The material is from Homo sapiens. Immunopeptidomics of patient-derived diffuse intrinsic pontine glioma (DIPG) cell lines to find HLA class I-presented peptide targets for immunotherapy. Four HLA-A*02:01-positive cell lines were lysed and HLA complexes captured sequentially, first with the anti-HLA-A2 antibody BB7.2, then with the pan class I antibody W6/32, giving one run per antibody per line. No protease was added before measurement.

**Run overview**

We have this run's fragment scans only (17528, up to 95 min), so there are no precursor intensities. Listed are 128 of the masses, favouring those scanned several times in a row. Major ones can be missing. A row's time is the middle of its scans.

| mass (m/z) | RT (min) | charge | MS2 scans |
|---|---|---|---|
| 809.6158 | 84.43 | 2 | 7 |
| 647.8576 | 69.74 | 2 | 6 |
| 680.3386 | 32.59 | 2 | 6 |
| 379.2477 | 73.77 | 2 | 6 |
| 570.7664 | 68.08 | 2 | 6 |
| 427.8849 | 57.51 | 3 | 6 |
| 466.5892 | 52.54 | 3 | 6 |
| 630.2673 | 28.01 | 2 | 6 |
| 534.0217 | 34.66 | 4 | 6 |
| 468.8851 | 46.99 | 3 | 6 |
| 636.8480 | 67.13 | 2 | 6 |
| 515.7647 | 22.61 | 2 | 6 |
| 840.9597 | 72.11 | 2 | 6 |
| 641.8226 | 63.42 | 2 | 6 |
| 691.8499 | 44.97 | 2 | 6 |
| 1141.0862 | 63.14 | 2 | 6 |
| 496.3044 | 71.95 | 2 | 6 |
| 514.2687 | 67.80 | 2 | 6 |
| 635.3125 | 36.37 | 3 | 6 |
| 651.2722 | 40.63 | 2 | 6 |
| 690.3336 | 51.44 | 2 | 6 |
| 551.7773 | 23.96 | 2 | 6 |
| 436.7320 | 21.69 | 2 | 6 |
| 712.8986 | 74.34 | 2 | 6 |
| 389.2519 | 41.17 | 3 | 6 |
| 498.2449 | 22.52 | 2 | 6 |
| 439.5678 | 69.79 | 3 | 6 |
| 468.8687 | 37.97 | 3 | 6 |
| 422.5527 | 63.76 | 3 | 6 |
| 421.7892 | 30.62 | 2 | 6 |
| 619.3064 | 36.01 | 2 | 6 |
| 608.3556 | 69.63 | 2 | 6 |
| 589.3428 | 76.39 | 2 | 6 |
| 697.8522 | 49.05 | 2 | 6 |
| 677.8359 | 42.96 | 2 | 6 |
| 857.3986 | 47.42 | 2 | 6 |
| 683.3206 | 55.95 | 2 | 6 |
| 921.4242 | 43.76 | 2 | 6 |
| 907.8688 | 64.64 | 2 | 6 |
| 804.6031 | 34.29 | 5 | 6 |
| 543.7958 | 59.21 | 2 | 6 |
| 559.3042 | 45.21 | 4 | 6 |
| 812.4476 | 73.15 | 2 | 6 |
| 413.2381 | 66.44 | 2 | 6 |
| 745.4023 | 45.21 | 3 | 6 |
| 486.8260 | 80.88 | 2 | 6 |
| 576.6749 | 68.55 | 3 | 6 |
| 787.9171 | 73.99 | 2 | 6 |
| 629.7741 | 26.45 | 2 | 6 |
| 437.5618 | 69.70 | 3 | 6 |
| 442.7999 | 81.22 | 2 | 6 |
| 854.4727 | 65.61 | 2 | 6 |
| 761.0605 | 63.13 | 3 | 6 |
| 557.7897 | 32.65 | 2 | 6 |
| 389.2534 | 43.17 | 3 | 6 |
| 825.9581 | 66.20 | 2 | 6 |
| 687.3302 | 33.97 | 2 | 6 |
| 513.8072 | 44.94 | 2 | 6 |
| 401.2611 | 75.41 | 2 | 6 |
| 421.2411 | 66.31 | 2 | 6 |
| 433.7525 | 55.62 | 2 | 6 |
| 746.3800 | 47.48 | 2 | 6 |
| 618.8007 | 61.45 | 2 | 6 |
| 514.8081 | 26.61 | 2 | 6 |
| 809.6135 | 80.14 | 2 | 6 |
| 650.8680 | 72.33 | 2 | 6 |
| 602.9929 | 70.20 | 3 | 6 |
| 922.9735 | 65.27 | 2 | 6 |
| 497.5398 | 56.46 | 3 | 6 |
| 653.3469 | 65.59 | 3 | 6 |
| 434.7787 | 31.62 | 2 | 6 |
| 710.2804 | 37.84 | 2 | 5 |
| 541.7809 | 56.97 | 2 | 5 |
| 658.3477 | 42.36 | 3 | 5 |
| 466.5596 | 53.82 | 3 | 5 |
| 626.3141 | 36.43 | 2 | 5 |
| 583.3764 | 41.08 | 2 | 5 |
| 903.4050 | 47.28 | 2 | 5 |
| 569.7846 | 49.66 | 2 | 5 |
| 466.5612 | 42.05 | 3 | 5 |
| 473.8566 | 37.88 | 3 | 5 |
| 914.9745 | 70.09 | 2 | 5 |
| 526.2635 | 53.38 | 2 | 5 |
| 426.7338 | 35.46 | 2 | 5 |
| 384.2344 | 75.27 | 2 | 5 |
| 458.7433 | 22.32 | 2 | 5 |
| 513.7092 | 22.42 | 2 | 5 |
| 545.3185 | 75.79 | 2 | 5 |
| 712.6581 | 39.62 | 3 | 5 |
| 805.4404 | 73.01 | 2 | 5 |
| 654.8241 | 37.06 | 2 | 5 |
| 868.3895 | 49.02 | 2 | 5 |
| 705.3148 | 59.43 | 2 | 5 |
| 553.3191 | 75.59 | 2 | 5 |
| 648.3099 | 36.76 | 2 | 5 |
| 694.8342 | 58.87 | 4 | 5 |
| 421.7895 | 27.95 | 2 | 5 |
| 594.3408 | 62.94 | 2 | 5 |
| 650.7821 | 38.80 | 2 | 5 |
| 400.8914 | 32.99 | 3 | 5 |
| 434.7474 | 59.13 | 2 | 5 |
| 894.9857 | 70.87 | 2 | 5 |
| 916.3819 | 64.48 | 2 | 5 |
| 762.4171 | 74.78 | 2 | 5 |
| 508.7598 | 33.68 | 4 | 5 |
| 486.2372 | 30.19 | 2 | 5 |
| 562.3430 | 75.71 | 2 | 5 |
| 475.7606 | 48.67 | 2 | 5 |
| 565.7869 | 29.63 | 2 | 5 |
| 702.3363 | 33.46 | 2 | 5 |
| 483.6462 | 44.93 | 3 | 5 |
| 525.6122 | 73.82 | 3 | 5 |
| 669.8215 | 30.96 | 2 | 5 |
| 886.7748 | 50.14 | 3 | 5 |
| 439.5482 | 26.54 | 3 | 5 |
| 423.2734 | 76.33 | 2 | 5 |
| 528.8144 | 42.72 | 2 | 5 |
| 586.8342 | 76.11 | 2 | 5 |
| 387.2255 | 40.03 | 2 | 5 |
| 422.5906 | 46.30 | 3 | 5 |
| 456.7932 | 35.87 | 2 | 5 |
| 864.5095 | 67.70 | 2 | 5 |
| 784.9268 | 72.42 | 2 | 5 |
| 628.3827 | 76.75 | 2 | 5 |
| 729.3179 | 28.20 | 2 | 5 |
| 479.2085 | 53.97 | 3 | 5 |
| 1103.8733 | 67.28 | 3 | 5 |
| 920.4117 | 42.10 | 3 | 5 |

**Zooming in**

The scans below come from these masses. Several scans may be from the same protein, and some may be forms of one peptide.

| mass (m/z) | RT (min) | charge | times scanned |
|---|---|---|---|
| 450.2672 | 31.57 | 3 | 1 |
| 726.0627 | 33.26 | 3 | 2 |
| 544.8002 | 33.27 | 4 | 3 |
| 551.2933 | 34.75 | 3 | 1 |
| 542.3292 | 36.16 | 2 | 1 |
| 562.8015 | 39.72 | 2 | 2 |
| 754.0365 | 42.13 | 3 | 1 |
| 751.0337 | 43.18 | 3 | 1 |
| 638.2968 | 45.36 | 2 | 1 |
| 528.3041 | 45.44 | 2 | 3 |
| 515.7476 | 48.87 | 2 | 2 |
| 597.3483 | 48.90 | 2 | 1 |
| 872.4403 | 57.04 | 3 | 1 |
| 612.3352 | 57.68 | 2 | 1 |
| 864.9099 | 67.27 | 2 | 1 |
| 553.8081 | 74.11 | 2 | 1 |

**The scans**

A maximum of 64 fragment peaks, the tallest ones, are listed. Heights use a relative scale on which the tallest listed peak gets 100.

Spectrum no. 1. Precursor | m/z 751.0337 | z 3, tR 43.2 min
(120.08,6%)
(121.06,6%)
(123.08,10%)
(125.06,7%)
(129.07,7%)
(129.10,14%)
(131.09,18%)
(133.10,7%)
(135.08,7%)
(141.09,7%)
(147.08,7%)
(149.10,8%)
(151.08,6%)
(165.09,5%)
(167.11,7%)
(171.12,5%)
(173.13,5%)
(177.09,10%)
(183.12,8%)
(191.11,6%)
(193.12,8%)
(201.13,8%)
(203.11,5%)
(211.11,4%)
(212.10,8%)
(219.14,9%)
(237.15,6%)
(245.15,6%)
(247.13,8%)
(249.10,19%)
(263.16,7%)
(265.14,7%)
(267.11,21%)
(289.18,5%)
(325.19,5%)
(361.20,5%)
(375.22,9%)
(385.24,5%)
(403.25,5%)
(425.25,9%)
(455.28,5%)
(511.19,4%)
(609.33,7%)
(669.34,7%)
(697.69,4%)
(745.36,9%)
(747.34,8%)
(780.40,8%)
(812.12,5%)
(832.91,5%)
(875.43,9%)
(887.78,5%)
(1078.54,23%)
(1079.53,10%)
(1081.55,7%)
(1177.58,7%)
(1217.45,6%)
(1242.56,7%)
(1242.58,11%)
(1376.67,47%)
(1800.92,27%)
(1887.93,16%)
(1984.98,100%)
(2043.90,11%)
Putative peptide: [Acetyl]-SHPSPQAKPSNPSNPRVFFD [0.90]
Peaks accounted for: 120.08 = imm F, 212.10 = internal-NP, 249.10 = b2-H2O, 267.11 = b2, 403.25 = internal-RVF, 745.36 = prec-NH3+++, 747.34 = b7, 780.40 = y6, 875.43 = b8, 1078.54 = y9, 1376.67 = y12, 1800.92 = y16, 1887.93 = y17, 1984.98 = y18

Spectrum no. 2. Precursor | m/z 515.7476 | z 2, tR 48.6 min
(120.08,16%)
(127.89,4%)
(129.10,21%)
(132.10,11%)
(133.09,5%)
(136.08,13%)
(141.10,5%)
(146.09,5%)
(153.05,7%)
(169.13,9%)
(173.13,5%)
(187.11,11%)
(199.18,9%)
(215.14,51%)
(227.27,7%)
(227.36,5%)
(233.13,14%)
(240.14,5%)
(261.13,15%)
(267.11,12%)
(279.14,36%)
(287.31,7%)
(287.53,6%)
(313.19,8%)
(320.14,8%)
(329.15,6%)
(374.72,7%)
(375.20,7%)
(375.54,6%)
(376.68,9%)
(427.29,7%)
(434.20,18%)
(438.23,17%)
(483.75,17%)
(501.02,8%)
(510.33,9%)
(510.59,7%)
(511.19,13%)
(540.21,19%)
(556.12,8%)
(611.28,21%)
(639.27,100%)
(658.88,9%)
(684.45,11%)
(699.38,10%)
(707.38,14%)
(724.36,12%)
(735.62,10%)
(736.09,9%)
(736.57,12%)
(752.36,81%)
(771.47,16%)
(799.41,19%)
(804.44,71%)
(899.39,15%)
Putative peptide: HEGTDVIM[Oxidation]L [0.99]
Peaks accounted for: 132.10 = y1, 215.14 = y2-CH4SO, 261.13 = y2-H2O, 267.11 = b2, 279.14 = y2, 320.14 = b6++, 376.68 = b7++, 427.29 = y4-CH4SO, 483.75 = prec-CH4SO++, 540.21 = b5, 611.28 = a6, 639.27 = b6, 724.36 = a7, 752.36 = b7, 899.39 = b8

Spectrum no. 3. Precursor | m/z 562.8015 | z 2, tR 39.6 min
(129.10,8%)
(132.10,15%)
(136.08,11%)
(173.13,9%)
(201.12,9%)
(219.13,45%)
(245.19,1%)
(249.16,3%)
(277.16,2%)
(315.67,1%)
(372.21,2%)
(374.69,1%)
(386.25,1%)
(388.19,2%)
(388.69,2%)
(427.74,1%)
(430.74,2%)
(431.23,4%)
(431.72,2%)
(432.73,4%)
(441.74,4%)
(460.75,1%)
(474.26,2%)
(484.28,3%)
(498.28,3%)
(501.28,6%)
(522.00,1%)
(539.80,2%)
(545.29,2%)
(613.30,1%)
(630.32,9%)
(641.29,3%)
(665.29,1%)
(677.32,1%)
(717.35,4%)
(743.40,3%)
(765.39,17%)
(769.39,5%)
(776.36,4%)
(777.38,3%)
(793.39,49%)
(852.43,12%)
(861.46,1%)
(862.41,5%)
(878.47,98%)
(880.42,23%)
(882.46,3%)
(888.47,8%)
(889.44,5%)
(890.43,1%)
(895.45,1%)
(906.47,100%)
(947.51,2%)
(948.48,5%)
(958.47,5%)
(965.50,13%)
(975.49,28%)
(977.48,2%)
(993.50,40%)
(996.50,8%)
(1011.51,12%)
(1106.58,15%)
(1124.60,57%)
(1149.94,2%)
Putative peptide: KTRDEYLSL [0.99]
Peaks accounted for: 132.10 = y1, 136.08 = imm Y, 201.12 = y2-H2O, 219.13 = y2, 249.16 = internal-YL-CO, 277.16 = internal-YL, 315.67 = b5++, 386.25 = b3, 388.19 = b6-H2O++, 501.28 = b4, 613.30 = b5-NH3, 630.32 = b5, 765.39 = a6, 776.36 = b6-NH3, 793.39 = b6, 878.47 = a7, 889.44 = b7-NH3, 895.45 = y7, 906.47 = b7, 965.50 = a8, 975.49 = b8-H2O, 993.50 = b8, 996.50 = y8, 1124.60 = prec

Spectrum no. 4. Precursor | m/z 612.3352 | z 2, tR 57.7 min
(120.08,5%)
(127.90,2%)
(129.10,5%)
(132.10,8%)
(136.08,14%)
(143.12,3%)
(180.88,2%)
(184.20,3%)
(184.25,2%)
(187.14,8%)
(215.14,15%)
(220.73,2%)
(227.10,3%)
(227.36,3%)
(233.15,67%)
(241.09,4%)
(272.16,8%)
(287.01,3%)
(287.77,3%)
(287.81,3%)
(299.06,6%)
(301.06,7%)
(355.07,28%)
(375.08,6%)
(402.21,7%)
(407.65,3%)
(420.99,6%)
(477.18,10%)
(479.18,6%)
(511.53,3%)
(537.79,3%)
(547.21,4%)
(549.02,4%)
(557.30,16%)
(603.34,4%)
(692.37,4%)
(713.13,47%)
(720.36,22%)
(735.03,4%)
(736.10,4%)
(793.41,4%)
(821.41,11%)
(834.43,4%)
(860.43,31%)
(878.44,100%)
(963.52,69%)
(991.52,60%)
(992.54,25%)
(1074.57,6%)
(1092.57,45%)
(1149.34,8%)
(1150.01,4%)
Putative peptide: REASIYTGITL [0.99]
Peaks accounted for: 132.10 = y1, 136.08 = imm Y, 215.14 = y2-H2O, 233.15 = y2, 272.16 = internal-ASI, 402.21 = b7-H2O++, 537.79 = b10-H2O++, 557.30 = b5, 692.37 = a6, 720.36 = b6, 793.41 = a7, 821.41 = b7, 860.43 = b8-H2O, 878.44 = b8, 963.52 = a9, 991.52 = b9, 1074.57 = b10-H2O, 1092.57 = b10

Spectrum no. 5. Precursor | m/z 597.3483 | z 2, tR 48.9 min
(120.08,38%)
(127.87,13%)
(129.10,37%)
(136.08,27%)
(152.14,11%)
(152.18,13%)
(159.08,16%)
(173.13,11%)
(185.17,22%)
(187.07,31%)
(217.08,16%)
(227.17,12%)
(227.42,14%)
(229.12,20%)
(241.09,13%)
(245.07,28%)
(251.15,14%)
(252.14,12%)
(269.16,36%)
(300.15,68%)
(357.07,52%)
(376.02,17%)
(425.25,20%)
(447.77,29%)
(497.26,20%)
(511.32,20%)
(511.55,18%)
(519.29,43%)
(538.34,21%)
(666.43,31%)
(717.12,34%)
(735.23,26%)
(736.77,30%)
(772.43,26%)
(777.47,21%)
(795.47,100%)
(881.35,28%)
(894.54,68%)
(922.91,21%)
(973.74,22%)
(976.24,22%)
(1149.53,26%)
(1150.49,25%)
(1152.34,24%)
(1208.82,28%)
Putative peptide: GEIVEKIGVHL [0.99]
Peaks accounted for: 159.08 = a2, 187.07 = b2, 251.15 = y2-H2O, 269.16 = y2, 300.15 = b3, 425.25 = y4, 447.77 = y8++, 538.34 = y5, 666.43 = y6, 777.47 = y7-H2O, 795.47 = y7, 894.54 = y8

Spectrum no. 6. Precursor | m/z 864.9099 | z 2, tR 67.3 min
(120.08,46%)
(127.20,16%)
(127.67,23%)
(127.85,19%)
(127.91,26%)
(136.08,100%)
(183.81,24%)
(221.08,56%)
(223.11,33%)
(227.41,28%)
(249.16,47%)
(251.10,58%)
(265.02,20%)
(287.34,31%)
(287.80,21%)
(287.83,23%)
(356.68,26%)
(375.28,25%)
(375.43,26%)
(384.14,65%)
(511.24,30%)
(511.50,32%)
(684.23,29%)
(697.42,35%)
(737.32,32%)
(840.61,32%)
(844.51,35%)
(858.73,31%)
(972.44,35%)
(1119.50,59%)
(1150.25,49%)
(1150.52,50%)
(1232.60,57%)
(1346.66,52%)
Putative peptide: SNKYSTFSGFIIYSD [0.90]
Peaks accounted for: 120.08 = imm F, 136.08 = imm Y, 221.08 = y2, 384.14 = y3, 972.44 = b9, 1119.50 = b10, 1232.60 = b11

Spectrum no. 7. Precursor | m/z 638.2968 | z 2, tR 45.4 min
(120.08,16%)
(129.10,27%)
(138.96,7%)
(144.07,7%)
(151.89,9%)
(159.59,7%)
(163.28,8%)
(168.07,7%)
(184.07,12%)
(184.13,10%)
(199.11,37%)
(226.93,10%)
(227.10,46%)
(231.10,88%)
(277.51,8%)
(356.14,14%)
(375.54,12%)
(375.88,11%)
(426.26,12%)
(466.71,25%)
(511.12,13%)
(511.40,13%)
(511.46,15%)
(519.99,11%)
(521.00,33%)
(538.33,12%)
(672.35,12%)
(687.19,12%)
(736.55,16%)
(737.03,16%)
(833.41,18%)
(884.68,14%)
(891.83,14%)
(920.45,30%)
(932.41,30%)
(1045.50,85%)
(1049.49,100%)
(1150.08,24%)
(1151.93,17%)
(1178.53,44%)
Putative peptide: PEESFARDLPD [0.99]
Peaks accounted for: 120.08 = imm F, 199.11 = a2, 227.10 = b2, 231.10 = y2, 356.14 = b3, 466.71 = b8++, 833.41 = y7, 920.45 = y8, 932.41 = b8, 1045.50 = b9, 1049.49 = y9, 1178.53 = y10

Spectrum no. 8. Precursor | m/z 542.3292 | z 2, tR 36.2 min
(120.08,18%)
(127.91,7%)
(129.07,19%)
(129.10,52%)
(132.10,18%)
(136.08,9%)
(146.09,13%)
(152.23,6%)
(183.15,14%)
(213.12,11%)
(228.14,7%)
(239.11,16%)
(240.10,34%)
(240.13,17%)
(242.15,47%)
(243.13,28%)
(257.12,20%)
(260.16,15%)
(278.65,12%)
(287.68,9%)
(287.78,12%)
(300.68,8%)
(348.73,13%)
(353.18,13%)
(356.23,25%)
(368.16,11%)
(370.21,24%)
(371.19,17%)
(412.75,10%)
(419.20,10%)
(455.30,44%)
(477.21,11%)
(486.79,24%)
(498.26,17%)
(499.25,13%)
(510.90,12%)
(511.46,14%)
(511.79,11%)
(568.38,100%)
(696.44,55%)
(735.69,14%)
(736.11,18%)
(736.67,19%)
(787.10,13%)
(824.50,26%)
Putative peptide: KQVVIQQQI [0.99]
Peaks accounted for: 132.10 = y1, 228.14 = internal-QV, 240.13 = b2-NH3, 242.15 = y2-H2O, 243.13 = y2-NH3, 257.12 = internal-QQ, 260.16 = y2, 348.73 = b6++, 356.23 = b3, 370.21 = y3-H2O, 371.19 = y3-NH3, 412.75 = b7++, 455.30 = b4, 498.26 = y4-H2O, 499.25 = y4-NH3, 568.38 = b5, 696.44 = b6, 824.50 = b7

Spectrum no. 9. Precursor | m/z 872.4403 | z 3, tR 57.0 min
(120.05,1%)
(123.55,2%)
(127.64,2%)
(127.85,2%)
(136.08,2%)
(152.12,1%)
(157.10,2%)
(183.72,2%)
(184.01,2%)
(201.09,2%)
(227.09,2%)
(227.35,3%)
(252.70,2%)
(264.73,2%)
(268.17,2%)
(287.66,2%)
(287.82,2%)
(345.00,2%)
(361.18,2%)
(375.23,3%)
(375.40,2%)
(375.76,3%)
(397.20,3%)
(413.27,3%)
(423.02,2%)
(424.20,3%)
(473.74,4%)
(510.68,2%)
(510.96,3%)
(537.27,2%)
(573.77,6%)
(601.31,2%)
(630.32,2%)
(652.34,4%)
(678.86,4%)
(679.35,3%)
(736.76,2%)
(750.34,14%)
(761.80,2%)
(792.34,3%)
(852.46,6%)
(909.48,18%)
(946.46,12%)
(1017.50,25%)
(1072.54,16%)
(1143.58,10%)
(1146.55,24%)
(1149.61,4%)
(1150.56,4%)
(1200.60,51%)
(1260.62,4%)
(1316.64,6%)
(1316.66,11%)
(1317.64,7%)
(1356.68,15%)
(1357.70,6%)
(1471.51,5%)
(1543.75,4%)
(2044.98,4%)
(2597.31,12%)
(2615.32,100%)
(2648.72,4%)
Putative peptide: [Acetyl]-ATSRYEPVAEIGVGAYGTVYKARD [0.99]
Peaks accounted for: 136.08 = imm Y, 157.10 = internal-GV, 201.09 = internal-AE, 361.18 = y3, 424.20 = b7++, 473.74 = b8++, 573.77 = b10++, 630.32 = b11++, 652.34 = y5, 678.86 = y13++, 750.34 = b6, 852.46 = y7, 909.48 = y8, 946.46 = b8, 1017.50 = b9, 1072.54 = y9, 1143.58 = y10, 1146.55 = b10, 1200.60 = y11, 1316.66 = b12, 1356.68 = y13, 1543.75 = b15, 2615.32 = prec

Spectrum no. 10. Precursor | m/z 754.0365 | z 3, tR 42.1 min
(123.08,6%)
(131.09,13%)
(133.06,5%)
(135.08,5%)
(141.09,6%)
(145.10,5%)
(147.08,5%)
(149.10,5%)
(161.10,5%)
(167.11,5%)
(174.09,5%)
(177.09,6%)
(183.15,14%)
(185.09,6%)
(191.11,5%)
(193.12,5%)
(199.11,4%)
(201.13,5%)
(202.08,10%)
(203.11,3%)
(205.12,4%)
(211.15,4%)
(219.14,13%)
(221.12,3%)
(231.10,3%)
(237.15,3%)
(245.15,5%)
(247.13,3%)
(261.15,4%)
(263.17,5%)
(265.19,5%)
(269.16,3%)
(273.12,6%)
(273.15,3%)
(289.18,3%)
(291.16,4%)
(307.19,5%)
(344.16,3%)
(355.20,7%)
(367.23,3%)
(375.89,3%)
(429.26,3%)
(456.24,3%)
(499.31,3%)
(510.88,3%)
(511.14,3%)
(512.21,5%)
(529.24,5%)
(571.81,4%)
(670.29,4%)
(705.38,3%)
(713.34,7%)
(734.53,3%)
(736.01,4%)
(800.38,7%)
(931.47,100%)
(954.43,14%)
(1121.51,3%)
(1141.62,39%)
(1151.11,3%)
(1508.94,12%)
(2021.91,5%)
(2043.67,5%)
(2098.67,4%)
Putative peptide: NSAANASATTTEPLPEKTQESL [0.90]
Peaks accounted for: 174.09 = a2, 201.13 = y2-H2O, 202.08 = b2, 219.14 = y2, 231.10 = internal-TE, 273.12 = b3, 344.16 = b4, 355.20 = internal-PEK, 456.24 = internal-PEKT, 512.21 = b6-NH3, 529.24 = b6, 670.29 = b8-NH3, 705.38 = y6, 713.34 = internal-PEKTQE, 931.47 = y8, 1141.62 = y10

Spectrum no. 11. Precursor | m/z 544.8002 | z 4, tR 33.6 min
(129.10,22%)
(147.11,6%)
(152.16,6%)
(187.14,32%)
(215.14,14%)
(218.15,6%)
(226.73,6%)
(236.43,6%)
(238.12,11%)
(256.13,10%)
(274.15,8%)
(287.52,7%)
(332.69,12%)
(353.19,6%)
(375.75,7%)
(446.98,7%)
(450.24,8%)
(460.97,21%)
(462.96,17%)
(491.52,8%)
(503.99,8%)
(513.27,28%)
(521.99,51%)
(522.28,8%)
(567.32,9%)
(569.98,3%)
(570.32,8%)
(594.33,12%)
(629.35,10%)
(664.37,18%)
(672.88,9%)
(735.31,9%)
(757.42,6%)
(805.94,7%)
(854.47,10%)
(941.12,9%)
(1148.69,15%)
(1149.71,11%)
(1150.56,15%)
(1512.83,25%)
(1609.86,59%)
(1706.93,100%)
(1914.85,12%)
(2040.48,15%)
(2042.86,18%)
Putative peptide: TLPSAPPPASAGLKSHPPPPEK [0.90]
Peaks accounted for: 129.10 = y1-H2O, 147.11 = y1, 187.14 = a2, 215.14 = b2, 238.12 = internal-PSA-H2O, 256.13 = internal-PSA, 332.69 = y6++, 353.19 = internal-PSAP, 450.24 = internal-PSAPP, 567.32 = b6, 629.35 = y12++, 664.37 = b7, 672.88 = y13++, 1512.83 = b16, 1609.86 = b17, 1706.93 = b18

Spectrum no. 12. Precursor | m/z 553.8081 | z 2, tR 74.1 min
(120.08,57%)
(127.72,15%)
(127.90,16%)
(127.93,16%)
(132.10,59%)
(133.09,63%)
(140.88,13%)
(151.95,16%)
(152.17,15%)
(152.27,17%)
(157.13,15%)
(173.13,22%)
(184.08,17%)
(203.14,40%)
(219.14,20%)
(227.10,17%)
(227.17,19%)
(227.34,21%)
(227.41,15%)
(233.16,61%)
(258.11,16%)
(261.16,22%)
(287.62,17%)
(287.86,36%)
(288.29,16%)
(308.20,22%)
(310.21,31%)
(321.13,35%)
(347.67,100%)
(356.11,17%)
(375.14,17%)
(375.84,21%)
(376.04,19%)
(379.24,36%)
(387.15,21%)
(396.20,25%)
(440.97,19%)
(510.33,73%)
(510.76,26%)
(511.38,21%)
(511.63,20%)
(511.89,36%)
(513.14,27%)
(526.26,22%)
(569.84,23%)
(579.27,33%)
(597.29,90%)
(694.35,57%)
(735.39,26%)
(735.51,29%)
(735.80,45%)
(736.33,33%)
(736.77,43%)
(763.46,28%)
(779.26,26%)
Putative peptide: QEEPLPPLAL [0.99]
Peaks accounted for: 132.10 = y1, 203.14 = y2, 258.11 = b2, 308.20 = internal-PLP, 379.24 = internal-PPLA, 387.15 = b3, 510.33 = y5, 579.27 = b5-H2O, 597.29 = b5, 694.35 = b6

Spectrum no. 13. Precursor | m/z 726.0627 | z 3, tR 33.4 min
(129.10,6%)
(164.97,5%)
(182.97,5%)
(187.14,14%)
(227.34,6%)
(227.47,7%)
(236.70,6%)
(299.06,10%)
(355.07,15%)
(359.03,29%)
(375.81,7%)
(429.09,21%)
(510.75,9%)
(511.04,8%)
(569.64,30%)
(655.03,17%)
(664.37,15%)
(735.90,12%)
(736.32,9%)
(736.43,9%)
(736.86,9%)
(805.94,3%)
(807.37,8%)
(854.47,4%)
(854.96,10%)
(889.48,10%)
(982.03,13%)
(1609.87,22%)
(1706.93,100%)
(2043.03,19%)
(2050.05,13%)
The same neutral mass as scan 11, at another charge and at about the same time. Shared peaks include that scan's b7, b17 and b18.
Putative peptide: TLPSAPPPASAGLKSHPPPPEK [0.60]
Peaks accounted for: 129.10 = y1-H2O, 187.14 = a2, 664.37 = b7, 889.48 = y18++, 1609.87 = b17, 1706.93 = b18

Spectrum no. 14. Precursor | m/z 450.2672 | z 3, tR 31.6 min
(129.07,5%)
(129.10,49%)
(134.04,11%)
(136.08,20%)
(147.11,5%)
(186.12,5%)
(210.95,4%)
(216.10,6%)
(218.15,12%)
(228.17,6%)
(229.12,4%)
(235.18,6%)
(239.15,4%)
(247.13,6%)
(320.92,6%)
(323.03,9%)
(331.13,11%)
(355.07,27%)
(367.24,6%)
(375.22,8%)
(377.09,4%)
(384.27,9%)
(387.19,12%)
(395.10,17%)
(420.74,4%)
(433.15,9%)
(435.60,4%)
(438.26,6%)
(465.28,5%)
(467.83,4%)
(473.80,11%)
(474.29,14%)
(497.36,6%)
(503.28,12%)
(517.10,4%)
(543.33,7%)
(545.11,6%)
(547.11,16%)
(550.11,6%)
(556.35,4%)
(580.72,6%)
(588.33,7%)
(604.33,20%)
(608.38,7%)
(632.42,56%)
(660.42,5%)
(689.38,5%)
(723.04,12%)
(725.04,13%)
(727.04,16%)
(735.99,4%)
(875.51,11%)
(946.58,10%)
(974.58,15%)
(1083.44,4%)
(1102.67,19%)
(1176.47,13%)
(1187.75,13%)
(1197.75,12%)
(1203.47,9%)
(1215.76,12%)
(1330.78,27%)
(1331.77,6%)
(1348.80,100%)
Putative peptide: VRKIYTNVKID [0.90]
Peaks accounted for: 134.04 = y1, 136.08 = imm Y, 229.12 = y2-H2O, 239.15 = b2-NH3, 247.13 = y2, 367.24 = b3-NH3, 375.22 = y3, 384.27 = b3, 438.26 = b7++, 474.29 = y4, 497.36 = b4, 543.33 = b9-NH3++, 588.33 = y5, 608.38 = b10++, 632.42 = a5, 660.42 = b5, 689.38 = y6, 875.51 = b7, 946.58 = a8, 974.58 = b8, 1102.67 = b9, 1197.75 = b10-H2O, 1215.76 = b10, 1348.80 = prec

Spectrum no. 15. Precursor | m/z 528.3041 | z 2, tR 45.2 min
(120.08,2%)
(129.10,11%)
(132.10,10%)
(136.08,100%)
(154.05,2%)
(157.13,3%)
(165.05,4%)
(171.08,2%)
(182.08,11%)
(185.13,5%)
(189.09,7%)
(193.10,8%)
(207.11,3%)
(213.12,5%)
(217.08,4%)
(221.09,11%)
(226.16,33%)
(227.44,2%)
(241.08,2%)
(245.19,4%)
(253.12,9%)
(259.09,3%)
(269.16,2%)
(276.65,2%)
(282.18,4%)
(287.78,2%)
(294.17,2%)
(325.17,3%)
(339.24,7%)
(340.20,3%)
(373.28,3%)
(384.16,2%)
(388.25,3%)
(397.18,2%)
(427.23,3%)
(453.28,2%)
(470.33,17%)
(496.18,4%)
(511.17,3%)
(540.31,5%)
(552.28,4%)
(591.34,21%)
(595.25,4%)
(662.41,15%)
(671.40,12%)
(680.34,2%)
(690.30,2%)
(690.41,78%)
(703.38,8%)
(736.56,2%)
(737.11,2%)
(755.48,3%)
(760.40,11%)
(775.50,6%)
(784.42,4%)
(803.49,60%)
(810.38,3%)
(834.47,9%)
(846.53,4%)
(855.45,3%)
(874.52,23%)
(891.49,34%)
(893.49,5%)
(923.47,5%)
Putative peptide: HRSPLVLAY [0.85]
Peaks accounted for: 136.08 = imm Y, 157.13 = internal-LA-CO, 182.08 = y1, 185.13 = internal-LA, 253.12 = y2, 294.17 = b2, 591.34 = b5, 662.41 = a6, 690.41 = b6, 775.50 = a7, 803.49 = b7, 846.53 = a8, 874.52 = b8

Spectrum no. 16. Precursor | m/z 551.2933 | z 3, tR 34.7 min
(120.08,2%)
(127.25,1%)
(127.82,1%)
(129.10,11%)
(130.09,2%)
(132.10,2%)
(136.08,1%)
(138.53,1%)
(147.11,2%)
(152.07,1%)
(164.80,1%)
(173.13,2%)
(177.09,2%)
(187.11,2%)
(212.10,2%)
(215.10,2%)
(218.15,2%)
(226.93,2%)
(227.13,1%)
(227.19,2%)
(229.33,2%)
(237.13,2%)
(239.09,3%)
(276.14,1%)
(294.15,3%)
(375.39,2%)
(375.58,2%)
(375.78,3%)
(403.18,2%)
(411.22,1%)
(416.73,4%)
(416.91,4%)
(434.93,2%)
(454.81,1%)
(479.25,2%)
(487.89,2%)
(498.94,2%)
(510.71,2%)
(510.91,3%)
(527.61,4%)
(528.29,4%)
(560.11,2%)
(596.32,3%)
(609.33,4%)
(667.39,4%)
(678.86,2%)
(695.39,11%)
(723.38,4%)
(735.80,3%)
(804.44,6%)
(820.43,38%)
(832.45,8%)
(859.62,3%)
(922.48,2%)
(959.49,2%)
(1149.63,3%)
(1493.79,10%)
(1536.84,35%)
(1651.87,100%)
Putative peptide: DVRPQVHPNYRISA [0.99]
Peaks accounted for: 136.08 = imm Y, 177.09 = y2, 187.11 = a2, 215.10 = b2, 416.73 = b7++, 479.25 = y8++, 596.32 = b5, 609.33 = y5, 667.39 = a6, 695.39 = b6, 723.38 = y6, 804.44 = a7, 820.43 = y7, 832.45 = b7, 1536.84 = y13, 1651.87 = prec

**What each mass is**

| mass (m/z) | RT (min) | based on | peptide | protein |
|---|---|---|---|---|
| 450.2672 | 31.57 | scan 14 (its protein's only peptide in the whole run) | VRKIYTNVKID | TM9SF3 (rests on one peptide) |
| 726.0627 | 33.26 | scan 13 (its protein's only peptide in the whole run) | TLPSAPPPASAGLKSHPPPPEK (uncertain) | NBDY, if the peptide is right (rests on one peptide) |
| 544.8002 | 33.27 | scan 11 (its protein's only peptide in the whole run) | TLPSAPPPASAGLKSHPPPPEK | NBDY (rests on one peptide) |
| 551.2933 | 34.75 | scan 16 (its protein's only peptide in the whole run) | DVRPQVHPNYRISA | ATP6V1G2 (rests on one peptide) |
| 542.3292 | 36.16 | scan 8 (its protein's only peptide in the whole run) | KQVVIQQQI | PHC1 (rests on one peptide) |
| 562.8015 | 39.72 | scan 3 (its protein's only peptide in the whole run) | KTRDEYLSL | MED15 (rests on one peptide) |
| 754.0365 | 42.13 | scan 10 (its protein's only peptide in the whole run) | NSAANASATTTEPLPEKTQESL | TPD52 (rests on one peptide) |
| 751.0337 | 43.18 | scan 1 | [Acetyl]-SHPSPQAKPSNPSNPRVFFD | PPID |
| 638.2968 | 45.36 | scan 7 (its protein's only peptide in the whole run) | PEESFARDLPD | RETREG3 (rests on one peptide) |
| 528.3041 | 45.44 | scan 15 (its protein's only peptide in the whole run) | HRSPLVLAY | OTUD7B (rests on one peptide) |
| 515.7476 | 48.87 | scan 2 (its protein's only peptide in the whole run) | HEGTDVIM[Oxidation]L | AP3D1 (rests on one peptide) |
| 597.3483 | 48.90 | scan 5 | GEIVEKIGVHL | POLR3C |
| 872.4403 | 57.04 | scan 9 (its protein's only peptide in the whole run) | [Acetyl]-ATSRYEPVAEIGVGAYGTVYKARD | CDK4 (rests on one peptide) |
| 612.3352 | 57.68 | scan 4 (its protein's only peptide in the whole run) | REASIYTGITL | ATP6V1A (rests on one peptide) |
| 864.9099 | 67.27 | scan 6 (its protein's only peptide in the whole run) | SNKYSTFSGFIIYSD | C1QL1 (rests on one peptide) |
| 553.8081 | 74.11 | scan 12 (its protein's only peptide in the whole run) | QEEPLPPLAL | GIGYF2 (rests on one peptide) |